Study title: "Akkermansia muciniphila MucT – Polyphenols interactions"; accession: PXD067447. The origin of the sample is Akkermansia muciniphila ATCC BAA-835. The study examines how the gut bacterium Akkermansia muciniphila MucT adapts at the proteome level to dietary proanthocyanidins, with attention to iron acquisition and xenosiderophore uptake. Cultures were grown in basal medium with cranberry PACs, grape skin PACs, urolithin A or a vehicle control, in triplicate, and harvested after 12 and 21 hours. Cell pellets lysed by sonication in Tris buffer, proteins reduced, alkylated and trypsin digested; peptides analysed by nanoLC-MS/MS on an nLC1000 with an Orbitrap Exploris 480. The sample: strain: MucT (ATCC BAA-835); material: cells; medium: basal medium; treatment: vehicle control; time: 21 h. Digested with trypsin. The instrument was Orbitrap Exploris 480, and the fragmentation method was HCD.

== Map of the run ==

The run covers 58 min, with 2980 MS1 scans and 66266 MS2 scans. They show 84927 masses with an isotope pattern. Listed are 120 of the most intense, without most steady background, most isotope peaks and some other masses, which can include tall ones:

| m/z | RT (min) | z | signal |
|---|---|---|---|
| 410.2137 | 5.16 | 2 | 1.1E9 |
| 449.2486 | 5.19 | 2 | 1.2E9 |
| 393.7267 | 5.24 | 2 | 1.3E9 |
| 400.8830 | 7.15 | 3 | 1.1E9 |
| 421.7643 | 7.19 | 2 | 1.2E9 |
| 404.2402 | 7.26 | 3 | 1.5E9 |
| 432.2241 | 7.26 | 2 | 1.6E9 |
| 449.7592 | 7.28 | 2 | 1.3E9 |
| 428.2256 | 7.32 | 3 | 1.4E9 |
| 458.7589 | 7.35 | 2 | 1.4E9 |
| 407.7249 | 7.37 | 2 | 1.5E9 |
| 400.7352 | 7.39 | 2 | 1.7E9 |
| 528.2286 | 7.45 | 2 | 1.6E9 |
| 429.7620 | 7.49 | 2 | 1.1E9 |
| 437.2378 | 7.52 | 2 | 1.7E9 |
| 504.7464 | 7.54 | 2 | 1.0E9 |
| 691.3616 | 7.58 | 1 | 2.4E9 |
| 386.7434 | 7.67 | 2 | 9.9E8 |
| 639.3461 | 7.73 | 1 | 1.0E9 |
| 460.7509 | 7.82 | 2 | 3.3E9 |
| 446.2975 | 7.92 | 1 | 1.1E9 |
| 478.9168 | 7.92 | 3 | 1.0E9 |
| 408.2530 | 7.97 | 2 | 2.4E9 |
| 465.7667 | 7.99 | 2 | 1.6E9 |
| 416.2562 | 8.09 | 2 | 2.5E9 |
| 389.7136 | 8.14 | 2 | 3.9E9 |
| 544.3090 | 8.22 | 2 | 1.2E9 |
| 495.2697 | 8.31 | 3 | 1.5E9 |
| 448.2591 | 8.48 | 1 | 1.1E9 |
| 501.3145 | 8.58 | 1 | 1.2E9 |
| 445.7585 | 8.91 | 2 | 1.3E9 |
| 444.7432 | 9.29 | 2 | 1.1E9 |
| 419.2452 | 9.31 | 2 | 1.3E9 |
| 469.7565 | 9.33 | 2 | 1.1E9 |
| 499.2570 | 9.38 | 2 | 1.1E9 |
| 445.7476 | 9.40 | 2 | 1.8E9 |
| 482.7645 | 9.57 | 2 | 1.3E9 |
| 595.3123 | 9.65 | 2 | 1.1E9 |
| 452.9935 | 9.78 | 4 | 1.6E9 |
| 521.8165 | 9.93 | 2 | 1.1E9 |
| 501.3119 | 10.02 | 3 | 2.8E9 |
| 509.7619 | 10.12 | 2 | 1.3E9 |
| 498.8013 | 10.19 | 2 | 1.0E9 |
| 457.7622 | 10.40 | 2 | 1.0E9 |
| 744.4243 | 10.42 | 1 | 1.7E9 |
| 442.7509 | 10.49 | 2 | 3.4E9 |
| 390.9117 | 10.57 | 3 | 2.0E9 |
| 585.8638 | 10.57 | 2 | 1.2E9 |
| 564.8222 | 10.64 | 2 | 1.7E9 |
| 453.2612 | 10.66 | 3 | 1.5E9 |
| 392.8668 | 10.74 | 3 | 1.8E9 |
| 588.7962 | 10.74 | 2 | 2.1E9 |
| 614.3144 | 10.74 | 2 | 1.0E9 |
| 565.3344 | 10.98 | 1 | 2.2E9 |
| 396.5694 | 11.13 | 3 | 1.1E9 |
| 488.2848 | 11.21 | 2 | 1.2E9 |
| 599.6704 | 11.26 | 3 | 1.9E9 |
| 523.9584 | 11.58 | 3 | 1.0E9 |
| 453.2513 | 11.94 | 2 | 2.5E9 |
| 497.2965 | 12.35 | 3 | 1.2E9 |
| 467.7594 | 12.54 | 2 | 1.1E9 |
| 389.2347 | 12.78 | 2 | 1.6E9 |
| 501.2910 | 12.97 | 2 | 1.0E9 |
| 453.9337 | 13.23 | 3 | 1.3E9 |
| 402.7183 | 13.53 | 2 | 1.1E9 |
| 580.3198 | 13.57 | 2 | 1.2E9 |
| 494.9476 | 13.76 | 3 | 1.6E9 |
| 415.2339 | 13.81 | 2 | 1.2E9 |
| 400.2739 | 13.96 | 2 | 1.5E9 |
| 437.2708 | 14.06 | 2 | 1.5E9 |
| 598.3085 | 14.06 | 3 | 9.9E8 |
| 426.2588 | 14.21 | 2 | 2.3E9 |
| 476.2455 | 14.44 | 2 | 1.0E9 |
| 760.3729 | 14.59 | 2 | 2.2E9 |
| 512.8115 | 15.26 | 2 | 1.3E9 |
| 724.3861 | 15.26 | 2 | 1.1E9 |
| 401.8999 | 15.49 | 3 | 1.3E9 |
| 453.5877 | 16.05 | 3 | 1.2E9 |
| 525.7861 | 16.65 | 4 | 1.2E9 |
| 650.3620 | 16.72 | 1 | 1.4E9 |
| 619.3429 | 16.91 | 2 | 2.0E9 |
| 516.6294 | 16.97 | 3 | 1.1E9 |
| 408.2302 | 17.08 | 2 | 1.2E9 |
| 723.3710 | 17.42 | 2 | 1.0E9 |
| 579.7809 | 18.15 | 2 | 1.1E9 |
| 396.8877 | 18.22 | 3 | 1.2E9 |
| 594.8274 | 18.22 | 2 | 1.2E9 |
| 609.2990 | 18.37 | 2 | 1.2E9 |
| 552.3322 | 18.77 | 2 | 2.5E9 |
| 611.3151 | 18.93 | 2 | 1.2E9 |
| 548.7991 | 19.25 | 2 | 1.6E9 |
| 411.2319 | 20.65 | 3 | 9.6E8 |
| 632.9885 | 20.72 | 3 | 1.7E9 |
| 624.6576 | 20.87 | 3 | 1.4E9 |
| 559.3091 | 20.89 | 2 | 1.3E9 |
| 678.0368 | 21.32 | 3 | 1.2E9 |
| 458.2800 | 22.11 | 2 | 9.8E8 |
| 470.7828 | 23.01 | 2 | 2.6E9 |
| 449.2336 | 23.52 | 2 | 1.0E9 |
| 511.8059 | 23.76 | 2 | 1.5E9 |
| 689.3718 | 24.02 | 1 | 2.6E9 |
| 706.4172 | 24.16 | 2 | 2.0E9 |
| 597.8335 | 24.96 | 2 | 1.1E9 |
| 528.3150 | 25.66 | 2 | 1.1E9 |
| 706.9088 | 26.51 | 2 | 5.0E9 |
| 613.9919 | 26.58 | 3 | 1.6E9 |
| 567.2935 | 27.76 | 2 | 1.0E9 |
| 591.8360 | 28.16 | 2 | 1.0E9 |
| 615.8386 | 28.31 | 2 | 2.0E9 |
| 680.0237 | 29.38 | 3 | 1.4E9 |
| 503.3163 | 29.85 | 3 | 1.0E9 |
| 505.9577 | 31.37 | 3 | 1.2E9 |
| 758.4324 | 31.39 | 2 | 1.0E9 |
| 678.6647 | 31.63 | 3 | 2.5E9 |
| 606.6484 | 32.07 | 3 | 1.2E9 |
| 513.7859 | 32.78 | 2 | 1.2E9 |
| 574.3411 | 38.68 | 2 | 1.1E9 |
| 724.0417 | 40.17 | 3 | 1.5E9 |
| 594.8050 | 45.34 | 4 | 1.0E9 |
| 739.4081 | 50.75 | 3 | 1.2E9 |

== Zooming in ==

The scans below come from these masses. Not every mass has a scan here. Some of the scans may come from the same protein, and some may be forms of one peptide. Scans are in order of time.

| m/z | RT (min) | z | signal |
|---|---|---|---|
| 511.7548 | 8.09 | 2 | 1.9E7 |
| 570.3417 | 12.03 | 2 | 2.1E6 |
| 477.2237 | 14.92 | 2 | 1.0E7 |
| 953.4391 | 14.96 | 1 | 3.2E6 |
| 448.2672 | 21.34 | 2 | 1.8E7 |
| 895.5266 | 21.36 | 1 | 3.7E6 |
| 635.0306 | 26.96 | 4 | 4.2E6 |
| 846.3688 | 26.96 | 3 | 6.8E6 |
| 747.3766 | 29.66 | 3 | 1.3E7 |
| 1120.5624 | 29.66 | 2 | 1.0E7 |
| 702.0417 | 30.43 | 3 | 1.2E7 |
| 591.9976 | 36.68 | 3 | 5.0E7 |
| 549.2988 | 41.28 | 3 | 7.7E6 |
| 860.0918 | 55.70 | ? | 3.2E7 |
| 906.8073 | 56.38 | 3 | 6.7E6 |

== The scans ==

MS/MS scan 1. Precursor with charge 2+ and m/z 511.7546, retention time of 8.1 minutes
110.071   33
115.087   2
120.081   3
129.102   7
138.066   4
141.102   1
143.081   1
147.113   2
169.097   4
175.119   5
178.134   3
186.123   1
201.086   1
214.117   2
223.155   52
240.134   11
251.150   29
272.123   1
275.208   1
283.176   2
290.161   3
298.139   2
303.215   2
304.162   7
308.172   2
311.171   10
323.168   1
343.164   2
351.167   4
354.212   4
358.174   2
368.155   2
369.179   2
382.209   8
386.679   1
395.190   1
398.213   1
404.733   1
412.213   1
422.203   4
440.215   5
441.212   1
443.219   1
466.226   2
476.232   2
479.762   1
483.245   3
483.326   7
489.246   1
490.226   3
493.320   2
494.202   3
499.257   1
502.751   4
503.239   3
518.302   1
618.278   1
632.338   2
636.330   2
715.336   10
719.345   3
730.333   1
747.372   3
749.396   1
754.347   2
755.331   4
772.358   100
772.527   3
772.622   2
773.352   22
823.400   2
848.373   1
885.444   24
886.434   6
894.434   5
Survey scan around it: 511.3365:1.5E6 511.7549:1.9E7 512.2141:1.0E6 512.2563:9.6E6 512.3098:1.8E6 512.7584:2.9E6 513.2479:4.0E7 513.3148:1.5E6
What each peak is:
175.119 → y1 +R
304.162 → y2 +E
490.226 → y4 +GE
618.278 → y5 +Q
715.336 → y6 +P
358.174 → y6^2
772.358 → y7 +G
386.679 → y7^2
885.444 → y8 +I
443.219 → y8^2
251.150 → b2 +HI
308.172 → b3 +G
719.345 → b7
754.347 → y7-H2O
755.331 → y7-NH3
290.161 → b3-H2O
351.167 → b7-H2O^2
223.155 → a2
502.751 → prec-H2O^2
503.239 → prec-NH3^2
110.071 → imm. H
Likeliest peptide: HIGPQGEER
Match confidence: firm, 99%

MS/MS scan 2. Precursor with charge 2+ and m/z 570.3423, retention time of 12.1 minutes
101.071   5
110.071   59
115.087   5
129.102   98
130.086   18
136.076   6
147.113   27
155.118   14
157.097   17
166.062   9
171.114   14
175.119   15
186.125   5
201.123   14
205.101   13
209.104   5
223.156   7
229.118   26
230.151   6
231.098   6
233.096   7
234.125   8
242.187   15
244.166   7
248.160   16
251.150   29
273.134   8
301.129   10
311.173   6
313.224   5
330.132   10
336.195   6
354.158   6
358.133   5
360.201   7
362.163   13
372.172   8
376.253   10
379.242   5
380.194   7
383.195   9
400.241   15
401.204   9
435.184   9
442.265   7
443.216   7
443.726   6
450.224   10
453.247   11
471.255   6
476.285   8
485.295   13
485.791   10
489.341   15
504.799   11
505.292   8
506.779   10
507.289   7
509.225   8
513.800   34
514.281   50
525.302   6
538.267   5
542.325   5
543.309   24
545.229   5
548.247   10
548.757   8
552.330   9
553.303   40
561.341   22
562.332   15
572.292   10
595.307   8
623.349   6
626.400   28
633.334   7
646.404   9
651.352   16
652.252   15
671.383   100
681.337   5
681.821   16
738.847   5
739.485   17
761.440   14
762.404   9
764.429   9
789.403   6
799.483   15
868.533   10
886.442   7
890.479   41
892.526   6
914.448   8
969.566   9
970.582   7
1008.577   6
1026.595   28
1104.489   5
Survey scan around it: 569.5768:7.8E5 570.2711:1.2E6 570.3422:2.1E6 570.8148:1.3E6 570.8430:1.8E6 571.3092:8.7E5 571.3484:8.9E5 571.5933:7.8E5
What each peak is:
147.113 → y1 +K
248.160 → y2 +T
376.253 → y3 +K
489.341 → y4 +L
626.400 → y5 +H
739.485 → y6 +I
868.533 → y7 +E
969.566 → y8 +T
485.295 → y8^2
1026.595 → y9 +G
513.800 → y9^2
171.114 → b2 +IG
401.204 → b4 +TE
514.281 → b5 +I
651.352 → b6 +H
764.429 → b7 +L
892.526 → b8 +K
129.102 → y1-H2O
130.086 → y1-NH3
230.151 → y2-H2O
476.285 → y8-H2O^2
1008.577 → y9-H2O
504.799 → y9-H2O^2
505.292 → y9-NH3^2
383.195 → b4-H2O
633.334 → b6-H2O
244.166 → a3
623.349 → a6
561.341 → prec-H2O^2
110.071 → imm. H
Likeliest peptide: IGTEIHLKTK
Match confidence: firm, 99%
Further peaks fit a co-eluting peptide: LHEDLVMRK (2+), giving b2 251.150, b3 380.194, y5 646.404, y6 761.440, y7 890.479

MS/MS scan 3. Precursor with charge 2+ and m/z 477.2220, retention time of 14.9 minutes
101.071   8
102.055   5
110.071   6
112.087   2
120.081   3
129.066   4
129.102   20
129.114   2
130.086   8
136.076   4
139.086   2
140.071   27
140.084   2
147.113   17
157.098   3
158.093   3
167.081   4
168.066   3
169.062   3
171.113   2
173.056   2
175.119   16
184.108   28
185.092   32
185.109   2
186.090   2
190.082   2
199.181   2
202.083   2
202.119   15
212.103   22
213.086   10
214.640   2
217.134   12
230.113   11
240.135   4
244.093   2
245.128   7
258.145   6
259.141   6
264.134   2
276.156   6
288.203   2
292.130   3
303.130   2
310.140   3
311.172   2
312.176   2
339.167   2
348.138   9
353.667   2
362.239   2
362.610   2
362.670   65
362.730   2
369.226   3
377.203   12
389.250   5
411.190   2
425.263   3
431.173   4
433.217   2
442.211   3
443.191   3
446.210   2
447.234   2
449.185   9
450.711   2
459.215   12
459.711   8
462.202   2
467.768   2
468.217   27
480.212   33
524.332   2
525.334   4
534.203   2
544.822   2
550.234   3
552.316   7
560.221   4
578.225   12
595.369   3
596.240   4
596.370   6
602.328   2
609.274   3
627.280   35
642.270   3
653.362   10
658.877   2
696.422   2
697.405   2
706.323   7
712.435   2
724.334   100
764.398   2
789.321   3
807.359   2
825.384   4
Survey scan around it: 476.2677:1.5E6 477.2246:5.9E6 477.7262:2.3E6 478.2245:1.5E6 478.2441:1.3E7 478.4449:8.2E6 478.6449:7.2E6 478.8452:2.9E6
What each peak is:
147.113 → y1 +K
276.156 → y2 +E
377.203 → y3 +T
480.212 → y4 +C
627.280 → y5 +F
724.334 → y6 +P
362.670 → y6^2
825.384 → y7 +T
230.113 → b2 +QT
129.102 → y1-H2O
130.086 → y1-NH3
258.145 → y2-H2O
462.202 → y4-H2O
609.274 → y5-H2O
706.323 → y6-H2O
353.667 → y6-H2O^2
212.103 → b2-H2O
213.086 → b2-NH3
310.140 → b3-NH3
560.221 → b5-NH3
789.321 → b7-H2O
101.071 → a1
202.119 → a2
468.217 → prec-H2O^2
217.134 → internal PF-CO
245.128 → internal PF
348.138 → internal PFC
449.185 → internal TPFC
578.225 → internal PFCTE
102.055 → imm. E
120.081 → imm. F
Likeliest peptide: QTPFCTEK
Match confidence: good, 90%
Further peaks fit a co-eluting peptide: EGGLAVIHR (2+), giving y1 175.119, b3 244.093, y2 312.176, y3 425.263, y4 524.332, y5 595.369

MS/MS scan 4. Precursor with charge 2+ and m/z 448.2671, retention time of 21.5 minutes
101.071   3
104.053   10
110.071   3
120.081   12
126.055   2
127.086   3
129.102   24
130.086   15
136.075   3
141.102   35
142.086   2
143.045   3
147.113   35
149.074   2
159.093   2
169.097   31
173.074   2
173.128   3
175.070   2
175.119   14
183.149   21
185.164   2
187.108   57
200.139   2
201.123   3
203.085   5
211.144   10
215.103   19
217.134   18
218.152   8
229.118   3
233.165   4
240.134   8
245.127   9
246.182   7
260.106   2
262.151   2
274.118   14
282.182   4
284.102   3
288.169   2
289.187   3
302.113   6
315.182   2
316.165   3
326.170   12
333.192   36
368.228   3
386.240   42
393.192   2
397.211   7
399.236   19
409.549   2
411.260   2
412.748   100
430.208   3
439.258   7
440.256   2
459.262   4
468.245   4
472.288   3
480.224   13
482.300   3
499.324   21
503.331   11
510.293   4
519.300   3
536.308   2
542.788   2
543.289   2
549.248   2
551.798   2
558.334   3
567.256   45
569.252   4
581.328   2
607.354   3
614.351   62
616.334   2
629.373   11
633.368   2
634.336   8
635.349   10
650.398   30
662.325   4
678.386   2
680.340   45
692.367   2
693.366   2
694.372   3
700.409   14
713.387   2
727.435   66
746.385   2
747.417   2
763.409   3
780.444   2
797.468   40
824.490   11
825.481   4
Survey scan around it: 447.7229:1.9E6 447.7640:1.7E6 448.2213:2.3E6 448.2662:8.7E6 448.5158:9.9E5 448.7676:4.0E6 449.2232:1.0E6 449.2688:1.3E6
What each peak is:
147.113 → y1 +K
218.152 → y2 +A
289.187 → y3 +A
386.240 → y4 +P
499.324 → y5 +L
614.351 → y6 +D
727.435 → y7 +L
824.490 → y8 +P
412.748 → y8^2
169.097 → b2 +AP
282.182 → b3 +L
397.211 → b4 +D
510.293 → b5 +L
678.386 → b7 +PA
129.102 → y1-H2O
130.086 → y1-NH3
200.139 → y2-H2O
201.123 → y2-NH3
368.228 → y4-H2O
482.300 → y5-NH3
141.102 → a2
439.258 → prec-H2O^2
183.149 → internal PL-CO
211.144 → internal PL
229.118 → internal LD
240.134 → internal PAA
326.170 → internal PLD
536.308 → internal PLDLP
Likeliest peptide: APLDLPAAK
Match confidence: firm, 99%

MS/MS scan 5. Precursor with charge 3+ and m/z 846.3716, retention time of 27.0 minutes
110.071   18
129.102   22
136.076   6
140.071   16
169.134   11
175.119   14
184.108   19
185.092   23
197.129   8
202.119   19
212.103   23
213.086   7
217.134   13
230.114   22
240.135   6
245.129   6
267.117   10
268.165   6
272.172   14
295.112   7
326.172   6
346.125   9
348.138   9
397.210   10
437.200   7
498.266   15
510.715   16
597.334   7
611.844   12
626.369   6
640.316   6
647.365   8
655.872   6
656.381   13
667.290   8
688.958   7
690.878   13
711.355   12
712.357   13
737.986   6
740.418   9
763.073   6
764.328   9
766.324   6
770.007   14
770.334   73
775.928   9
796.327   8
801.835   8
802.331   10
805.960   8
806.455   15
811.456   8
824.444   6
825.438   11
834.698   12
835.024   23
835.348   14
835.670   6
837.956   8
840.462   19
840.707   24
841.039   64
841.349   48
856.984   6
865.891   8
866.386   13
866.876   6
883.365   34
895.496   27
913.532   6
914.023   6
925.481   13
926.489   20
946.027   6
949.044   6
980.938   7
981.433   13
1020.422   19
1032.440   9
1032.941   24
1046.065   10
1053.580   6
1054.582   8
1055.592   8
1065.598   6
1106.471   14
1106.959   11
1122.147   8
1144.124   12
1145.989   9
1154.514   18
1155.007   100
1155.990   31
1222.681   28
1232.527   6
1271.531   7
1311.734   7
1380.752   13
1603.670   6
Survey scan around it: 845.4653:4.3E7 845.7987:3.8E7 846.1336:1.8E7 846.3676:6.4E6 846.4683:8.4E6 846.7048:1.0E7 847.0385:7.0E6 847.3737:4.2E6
What each peak is:
175.119 → y1 +R
437.200 → y3 +MM
667.290 → y5 +TE
796.327 → y6 +E
883.365 → y7 +S
1020.422 → y8 +H
510.715 → y8^2
766.324 → y12^2
801.835 → y13^2 +A
865.891 → y14^2 +K
980.938 → y16^2 +TE
1032.440 → y17^2 +C
1154.514 → y19^2 +PF
230.114 → b2 +QT
1145.989 → y19-NH3^2
212.103 → b2-H2O
213.086 → b2-NH3
202.119 → a2
840.707 → prec-NH3^3
348.138 → internal PFC
110.071 → imm. H
136.076 → imm. Y
802.331 → y13^2 M+1
841.039 → prec-NH3^3 M+1
866.386 → y14^2 M+1
981.433 → y16^2 M+1
Likeliest peptide: QTPFCTEKAFNSYHSETEMMR
Match confidence: firm, 99%
Further peaks fit a co-eluting peptide: MYLASQRKEFILKTLAEHGAAR (3+), giving b2 295.112, y6 640.316, y7 711.355, y9 925.481, y10 1053.580

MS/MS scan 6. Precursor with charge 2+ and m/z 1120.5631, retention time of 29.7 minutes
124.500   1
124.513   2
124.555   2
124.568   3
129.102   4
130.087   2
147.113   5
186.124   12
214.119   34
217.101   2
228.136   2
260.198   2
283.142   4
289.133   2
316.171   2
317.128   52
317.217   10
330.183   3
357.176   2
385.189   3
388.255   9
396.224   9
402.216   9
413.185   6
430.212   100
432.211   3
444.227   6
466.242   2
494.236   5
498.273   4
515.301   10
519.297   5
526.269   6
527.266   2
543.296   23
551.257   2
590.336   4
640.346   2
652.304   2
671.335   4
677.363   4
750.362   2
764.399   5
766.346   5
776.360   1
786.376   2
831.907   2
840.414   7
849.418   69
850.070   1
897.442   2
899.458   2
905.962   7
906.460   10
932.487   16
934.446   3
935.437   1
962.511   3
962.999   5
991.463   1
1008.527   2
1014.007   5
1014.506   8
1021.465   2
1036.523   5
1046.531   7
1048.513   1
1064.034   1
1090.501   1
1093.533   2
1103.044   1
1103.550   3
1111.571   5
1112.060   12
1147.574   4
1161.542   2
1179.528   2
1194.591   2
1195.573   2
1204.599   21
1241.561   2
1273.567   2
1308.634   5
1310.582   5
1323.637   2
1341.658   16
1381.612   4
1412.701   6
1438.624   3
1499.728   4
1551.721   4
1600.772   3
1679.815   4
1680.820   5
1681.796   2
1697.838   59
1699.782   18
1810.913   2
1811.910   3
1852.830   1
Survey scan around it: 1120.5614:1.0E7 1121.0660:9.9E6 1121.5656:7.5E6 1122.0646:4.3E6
What each peak is:
147.113 → y1 +K
260.198 → y2 +L
317.217 → y3 +G
388.255 → y4 +A
519.297 → y5 +M
590.336 → y6 +A
677.363 → y7 +S
764.399 → y8 +S
932.487 → y10 +PA
1046.531 → y11 +N
1147.574 → y12 +T
1204.599 → y13 +G
1341.658 → y14 +H
671.335 → y14^2
1412.701 → y15 +A
1499.728 → y16 +S
750.362 → y16^2
1600.772 → y17 +T
1697.838 → y18 +P
849.418 → y18^2
1810.913 → y19 +I
905.962 → y19^2
962.511 → y20^2 +L
1014.007 → y21^2 +C
214.119 → b2 +NV
317.128 → b3 +C
430.212 → b4 +L
543.296 → b5 +I
640.346 → b6 +P
899.458 → b9 +TSA
1036.523 → b10 +H
1093.533 → b11 +G
1194.591 → b12 +T
1308.634 → b13 +N
129.102 → y1-H2O
130.087 → y1-NH3
1323.637 → y14-H2O
1679.815 → y18-H2O
1680.820 → y18-NH3
840.414 → y18-H2O^2
897.442 → y19-NH3^2
413.185 → b4-NH3
526.269 → b5-NH3
186.124 → a2
289.133 → a3
402.216 → a4
515.301 → a5
1008.527 → a10
1112.060 → prec-NH3^2
217.101 → internal CL
283.142 → internal NPA
316.171 → internal VCL
330.183 → internal CLI
357.176 → internal PTSA
494.236 → internal PTSAH
551.257 → internal PTSAHG
906.460 → y19^2 M+1
1014.506 → y21^2 M+1
1811.910 → y19 M+1
Likeliest peptide: NVCLIPTSAHGTNPASSAMAGLK
Match confidence: firm, 99%

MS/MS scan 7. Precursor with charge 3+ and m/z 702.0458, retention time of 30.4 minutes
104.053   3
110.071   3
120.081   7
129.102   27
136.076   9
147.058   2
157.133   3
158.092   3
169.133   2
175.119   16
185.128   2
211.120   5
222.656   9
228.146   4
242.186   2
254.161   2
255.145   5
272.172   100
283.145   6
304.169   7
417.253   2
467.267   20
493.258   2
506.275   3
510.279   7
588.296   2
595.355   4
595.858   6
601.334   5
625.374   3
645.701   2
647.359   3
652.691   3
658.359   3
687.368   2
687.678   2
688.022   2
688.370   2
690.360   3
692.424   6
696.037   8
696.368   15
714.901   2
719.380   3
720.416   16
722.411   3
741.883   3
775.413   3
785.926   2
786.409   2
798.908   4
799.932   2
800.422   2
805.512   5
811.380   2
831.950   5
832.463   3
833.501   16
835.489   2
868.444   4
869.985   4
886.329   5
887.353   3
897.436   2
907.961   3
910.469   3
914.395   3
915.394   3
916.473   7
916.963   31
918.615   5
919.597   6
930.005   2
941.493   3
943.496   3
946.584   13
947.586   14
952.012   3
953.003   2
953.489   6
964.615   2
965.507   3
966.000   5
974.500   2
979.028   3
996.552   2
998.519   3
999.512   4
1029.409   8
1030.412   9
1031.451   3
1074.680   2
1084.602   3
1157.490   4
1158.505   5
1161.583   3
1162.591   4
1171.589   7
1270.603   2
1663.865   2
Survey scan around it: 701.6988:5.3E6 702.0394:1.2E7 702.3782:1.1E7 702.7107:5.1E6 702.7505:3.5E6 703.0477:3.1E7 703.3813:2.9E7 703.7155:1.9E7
What each peak is:
175.119 → y1 +R
506.275 → y4 +PAY
467.267 → y8^2
690.360 → y12^2
775.413 → y14^2 +IG
831.950 → y15^2 +L
658.359 → y18^3 +PGR
943.496 → b9
1171.589 → b11 +ID
799.932 → b15^2
965.507 → b18^2 +PAY
158.092 → y1-NH3
930.005 → y17-NH3^2
696.037 → prec-H2O^3
696.368 → prec-NH3^3
104.053 → imm. M
136.076 → imm. Y
966.000 → b18^2 M+1
Likeliest peptide: MPGRLIGMSIDTLGRPAYR
Match confidence: good, 90%
Further peaks fit a co-eluting peptide: ARPGGAPILLKDCYNFDPR (3+), giving b2 228.146, y2 272.172, b6 510.279, b8 720.416, y6 811.380, b9 833.501, b10 946.584, y8 1029.409, b11 1074.680

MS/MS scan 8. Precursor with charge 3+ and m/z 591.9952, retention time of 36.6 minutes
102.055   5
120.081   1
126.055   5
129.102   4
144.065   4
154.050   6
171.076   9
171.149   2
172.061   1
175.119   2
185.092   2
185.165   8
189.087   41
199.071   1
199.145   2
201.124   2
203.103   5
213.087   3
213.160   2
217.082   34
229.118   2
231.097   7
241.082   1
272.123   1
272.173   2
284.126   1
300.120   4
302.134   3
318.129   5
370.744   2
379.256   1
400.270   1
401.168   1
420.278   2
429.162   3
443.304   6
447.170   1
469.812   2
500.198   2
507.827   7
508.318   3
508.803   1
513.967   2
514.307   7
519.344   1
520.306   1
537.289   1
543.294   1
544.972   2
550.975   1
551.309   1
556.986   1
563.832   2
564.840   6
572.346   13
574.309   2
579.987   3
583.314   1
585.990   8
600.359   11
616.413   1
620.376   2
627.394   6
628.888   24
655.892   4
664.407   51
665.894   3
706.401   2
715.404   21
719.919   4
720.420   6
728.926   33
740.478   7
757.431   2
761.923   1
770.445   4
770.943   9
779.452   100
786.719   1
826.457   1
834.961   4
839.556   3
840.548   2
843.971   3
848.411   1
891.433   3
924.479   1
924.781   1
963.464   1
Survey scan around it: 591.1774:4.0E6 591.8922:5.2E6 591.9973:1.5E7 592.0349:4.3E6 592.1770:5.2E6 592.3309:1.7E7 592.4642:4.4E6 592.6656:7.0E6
What each peak is:
616.413 → y5
443.304 → y7^2 +LR
507.827 → y8^2 +E
572.346 → y9^2 +E
628.888 → y10^2 +L
664.407 → y11^2 +A
728.926 → y12^2 +E
779.452 → y13^2 +T
843.971 → y14^2 +E
217.082 → b2 +SE
318.129 → b3 +T
447.170 → b4 +E
129.102 → y1-H2O
563.832 → y9-NH3^2
620.376 → y10-NH3^2
655.892 → y11-NH3^2
719.919 → y12-H2O^2
720.420 → y12-NH3^2
770.445 → y13-H2O^2
770.943 → y13-NH3^2
834.961 → y14-H2O^2
199.071 → b2-H2O
300.120 → b3-H2O
429.162 → b4-H2O
500.198 → b5-H2O
189.087 → a2
585.990 → prec-H2O^3
201.124 → internal SI
203.103 → internal ET-CO
213.087 → internal ET-H2O
231.097 → internal ET
284.126 → internal TEA-H2O
302.134 → internal TEA
102.055 → imm. E
Likeliest peptide: SETEALEELRSILRK
Match confidence: firm, 99%

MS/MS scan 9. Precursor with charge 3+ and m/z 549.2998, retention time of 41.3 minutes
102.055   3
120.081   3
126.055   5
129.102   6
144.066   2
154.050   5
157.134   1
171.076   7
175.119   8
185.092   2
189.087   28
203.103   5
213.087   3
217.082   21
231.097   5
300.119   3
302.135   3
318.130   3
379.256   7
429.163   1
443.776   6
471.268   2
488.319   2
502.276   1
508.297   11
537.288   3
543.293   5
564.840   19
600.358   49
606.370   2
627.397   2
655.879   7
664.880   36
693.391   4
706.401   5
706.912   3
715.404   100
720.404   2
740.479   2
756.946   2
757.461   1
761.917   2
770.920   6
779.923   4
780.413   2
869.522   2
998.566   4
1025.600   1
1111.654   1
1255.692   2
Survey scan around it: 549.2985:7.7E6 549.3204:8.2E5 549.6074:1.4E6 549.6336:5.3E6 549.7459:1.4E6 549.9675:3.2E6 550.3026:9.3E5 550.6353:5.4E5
Relative to scan 8, the neutral mass is about 128.09 Da lighter. Recurring here: that scan's b2 and b3. Shifted by that mass, divided by the ion's charge: that scan's y5 to 488.319 (y4 here), y7^2 to 379.256 (y6^2 here), y8^2 to 443.776 (y7^2 here), y9^2 to 508.297 (y8^2 here), y10^2 to 564.840 (y9^2 here).
What each peak is:
175.119 → y1 +R
488.319 → y4 +SIL
379.256 → y6^2 +LR
443.776 → y7^2 +E
508.297 → y8^2 +E
564.840 → y9^2 +L
600.358 → y10^2 +A
664.880 → y11^2 +E
715.404 → y12^2 +T
779.923 → y13^2 +E
217.082 → b2 +SE
318.130 → b3 +T
627.397 → y5-NH3
740.479 → y6-NH3
869.522 → y7-NH3
998.566 → y8-NH3
1111.654 → y9-NH3
655.879 → y11-H2O^2
706.401 → y12-H2O^2
770.920 → y13-H2O^2
300.119 → b3-H2O
429.163 → b4-H2O
189.087 → a2
543.293 → prec-H2O^3
203.103 → internal ET-CO
213.087 → internal ET-H2O
231.097 → internal ET
302.135 → internal TEA
102.055 → imm. E
Likeliest peptide: SETEALEELRSILR
Match confidence: firm, 99%

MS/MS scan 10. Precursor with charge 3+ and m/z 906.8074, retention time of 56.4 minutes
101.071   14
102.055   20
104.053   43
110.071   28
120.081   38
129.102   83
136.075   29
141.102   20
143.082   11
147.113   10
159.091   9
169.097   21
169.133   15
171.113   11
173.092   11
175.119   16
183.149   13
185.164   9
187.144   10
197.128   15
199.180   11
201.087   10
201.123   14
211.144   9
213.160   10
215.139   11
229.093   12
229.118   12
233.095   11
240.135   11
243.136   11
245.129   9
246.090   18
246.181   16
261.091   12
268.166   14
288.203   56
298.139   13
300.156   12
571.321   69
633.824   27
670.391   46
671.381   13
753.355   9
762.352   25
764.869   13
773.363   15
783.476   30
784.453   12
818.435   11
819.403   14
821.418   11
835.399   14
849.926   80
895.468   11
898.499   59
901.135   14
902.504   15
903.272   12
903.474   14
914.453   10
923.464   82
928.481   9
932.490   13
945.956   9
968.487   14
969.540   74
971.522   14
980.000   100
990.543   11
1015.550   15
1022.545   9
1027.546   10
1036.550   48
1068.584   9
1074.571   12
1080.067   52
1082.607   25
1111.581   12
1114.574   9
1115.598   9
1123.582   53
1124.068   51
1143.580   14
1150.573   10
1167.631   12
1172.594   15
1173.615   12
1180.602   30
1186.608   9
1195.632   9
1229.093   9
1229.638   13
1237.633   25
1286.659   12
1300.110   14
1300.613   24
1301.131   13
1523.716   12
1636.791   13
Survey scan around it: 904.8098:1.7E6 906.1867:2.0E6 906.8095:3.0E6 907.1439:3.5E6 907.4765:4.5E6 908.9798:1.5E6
What each peak is:
175.119 → y1 +R
288.203 → y2 +I
571.321 → y5 +PAD
670.391 → y6 +V
783.476 → y7 +I
898.499 → y8 +D
969.540 → y9 +A
1082.607 → y10 +I
1015.550 → y18^2
1115.598 → y20^2 +SL
261.091 → b2 +EM
1523.716 → b13
762.352 → b13^2
1636.791 → b14 +L
968.487 → b17^2 +IAD
1286.659 → y23-NH3^2
753.355 → b13-H2O^2
1114.574 → b20-NH3^2
102.055 → a1
233.095 → a2
901.135 → prec-NH3^3
268.166 → internal VPA
300.156 → internal IAD
104.053 → imm. M
136.075 → imm. Y
Likeliest peptide: EMLDSLGYRTLDELIADIVPADIR
Match confidence: firm, 99%

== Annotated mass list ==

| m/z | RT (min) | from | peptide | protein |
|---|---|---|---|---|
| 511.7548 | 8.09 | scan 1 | HIGPQGEER | gcvP |
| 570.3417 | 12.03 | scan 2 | IGTEIHLKTK | gcvP |
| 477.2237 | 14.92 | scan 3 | QTPFCTEK | gcvP |
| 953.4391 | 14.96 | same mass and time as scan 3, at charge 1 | QTPFCTEK | gcvP |
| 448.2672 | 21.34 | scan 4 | APLDLPAAK | gcvP |
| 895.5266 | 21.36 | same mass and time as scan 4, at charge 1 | APLDLPAAK | gcvP |
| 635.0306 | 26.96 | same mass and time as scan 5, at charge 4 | QTPFCTEKAFNSYHSETEMMR | gcvP |
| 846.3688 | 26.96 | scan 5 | QTPFCTEKAFNSYHSETEMMR | gcvP |
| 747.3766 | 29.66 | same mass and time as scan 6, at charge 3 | NVCLIPTSAHGTNPASSAMAGLK | gcvP |
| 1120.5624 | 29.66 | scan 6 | NVCLIPTSAHGTNPASSAMAGLK | gcvP |
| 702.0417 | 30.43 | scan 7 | MPGRLIGMSIDTLGRPAYR | gcvP |
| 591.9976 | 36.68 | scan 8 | SETEALEELRSILRK | gcvP |
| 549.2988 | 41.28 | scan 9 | SETEALEELRSILR | gcvP |
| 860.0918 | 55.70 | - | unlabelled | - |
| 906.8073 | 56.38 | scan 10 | EMLDSLGYRTLDELIADIVPADIR | gcvP |

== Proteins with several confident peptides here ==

- Scans 1, 2, 3, 4, 5, 6, 7, 8, 9 and 10: 10 peptides of Glycine dehydrogenase (decarboxylating) (gcvP, B2UNH4). These scans cover residues 11-19, 21-44, 47-70, 291-309, 354-363, 458-478 and 584-606 of its 948 residues.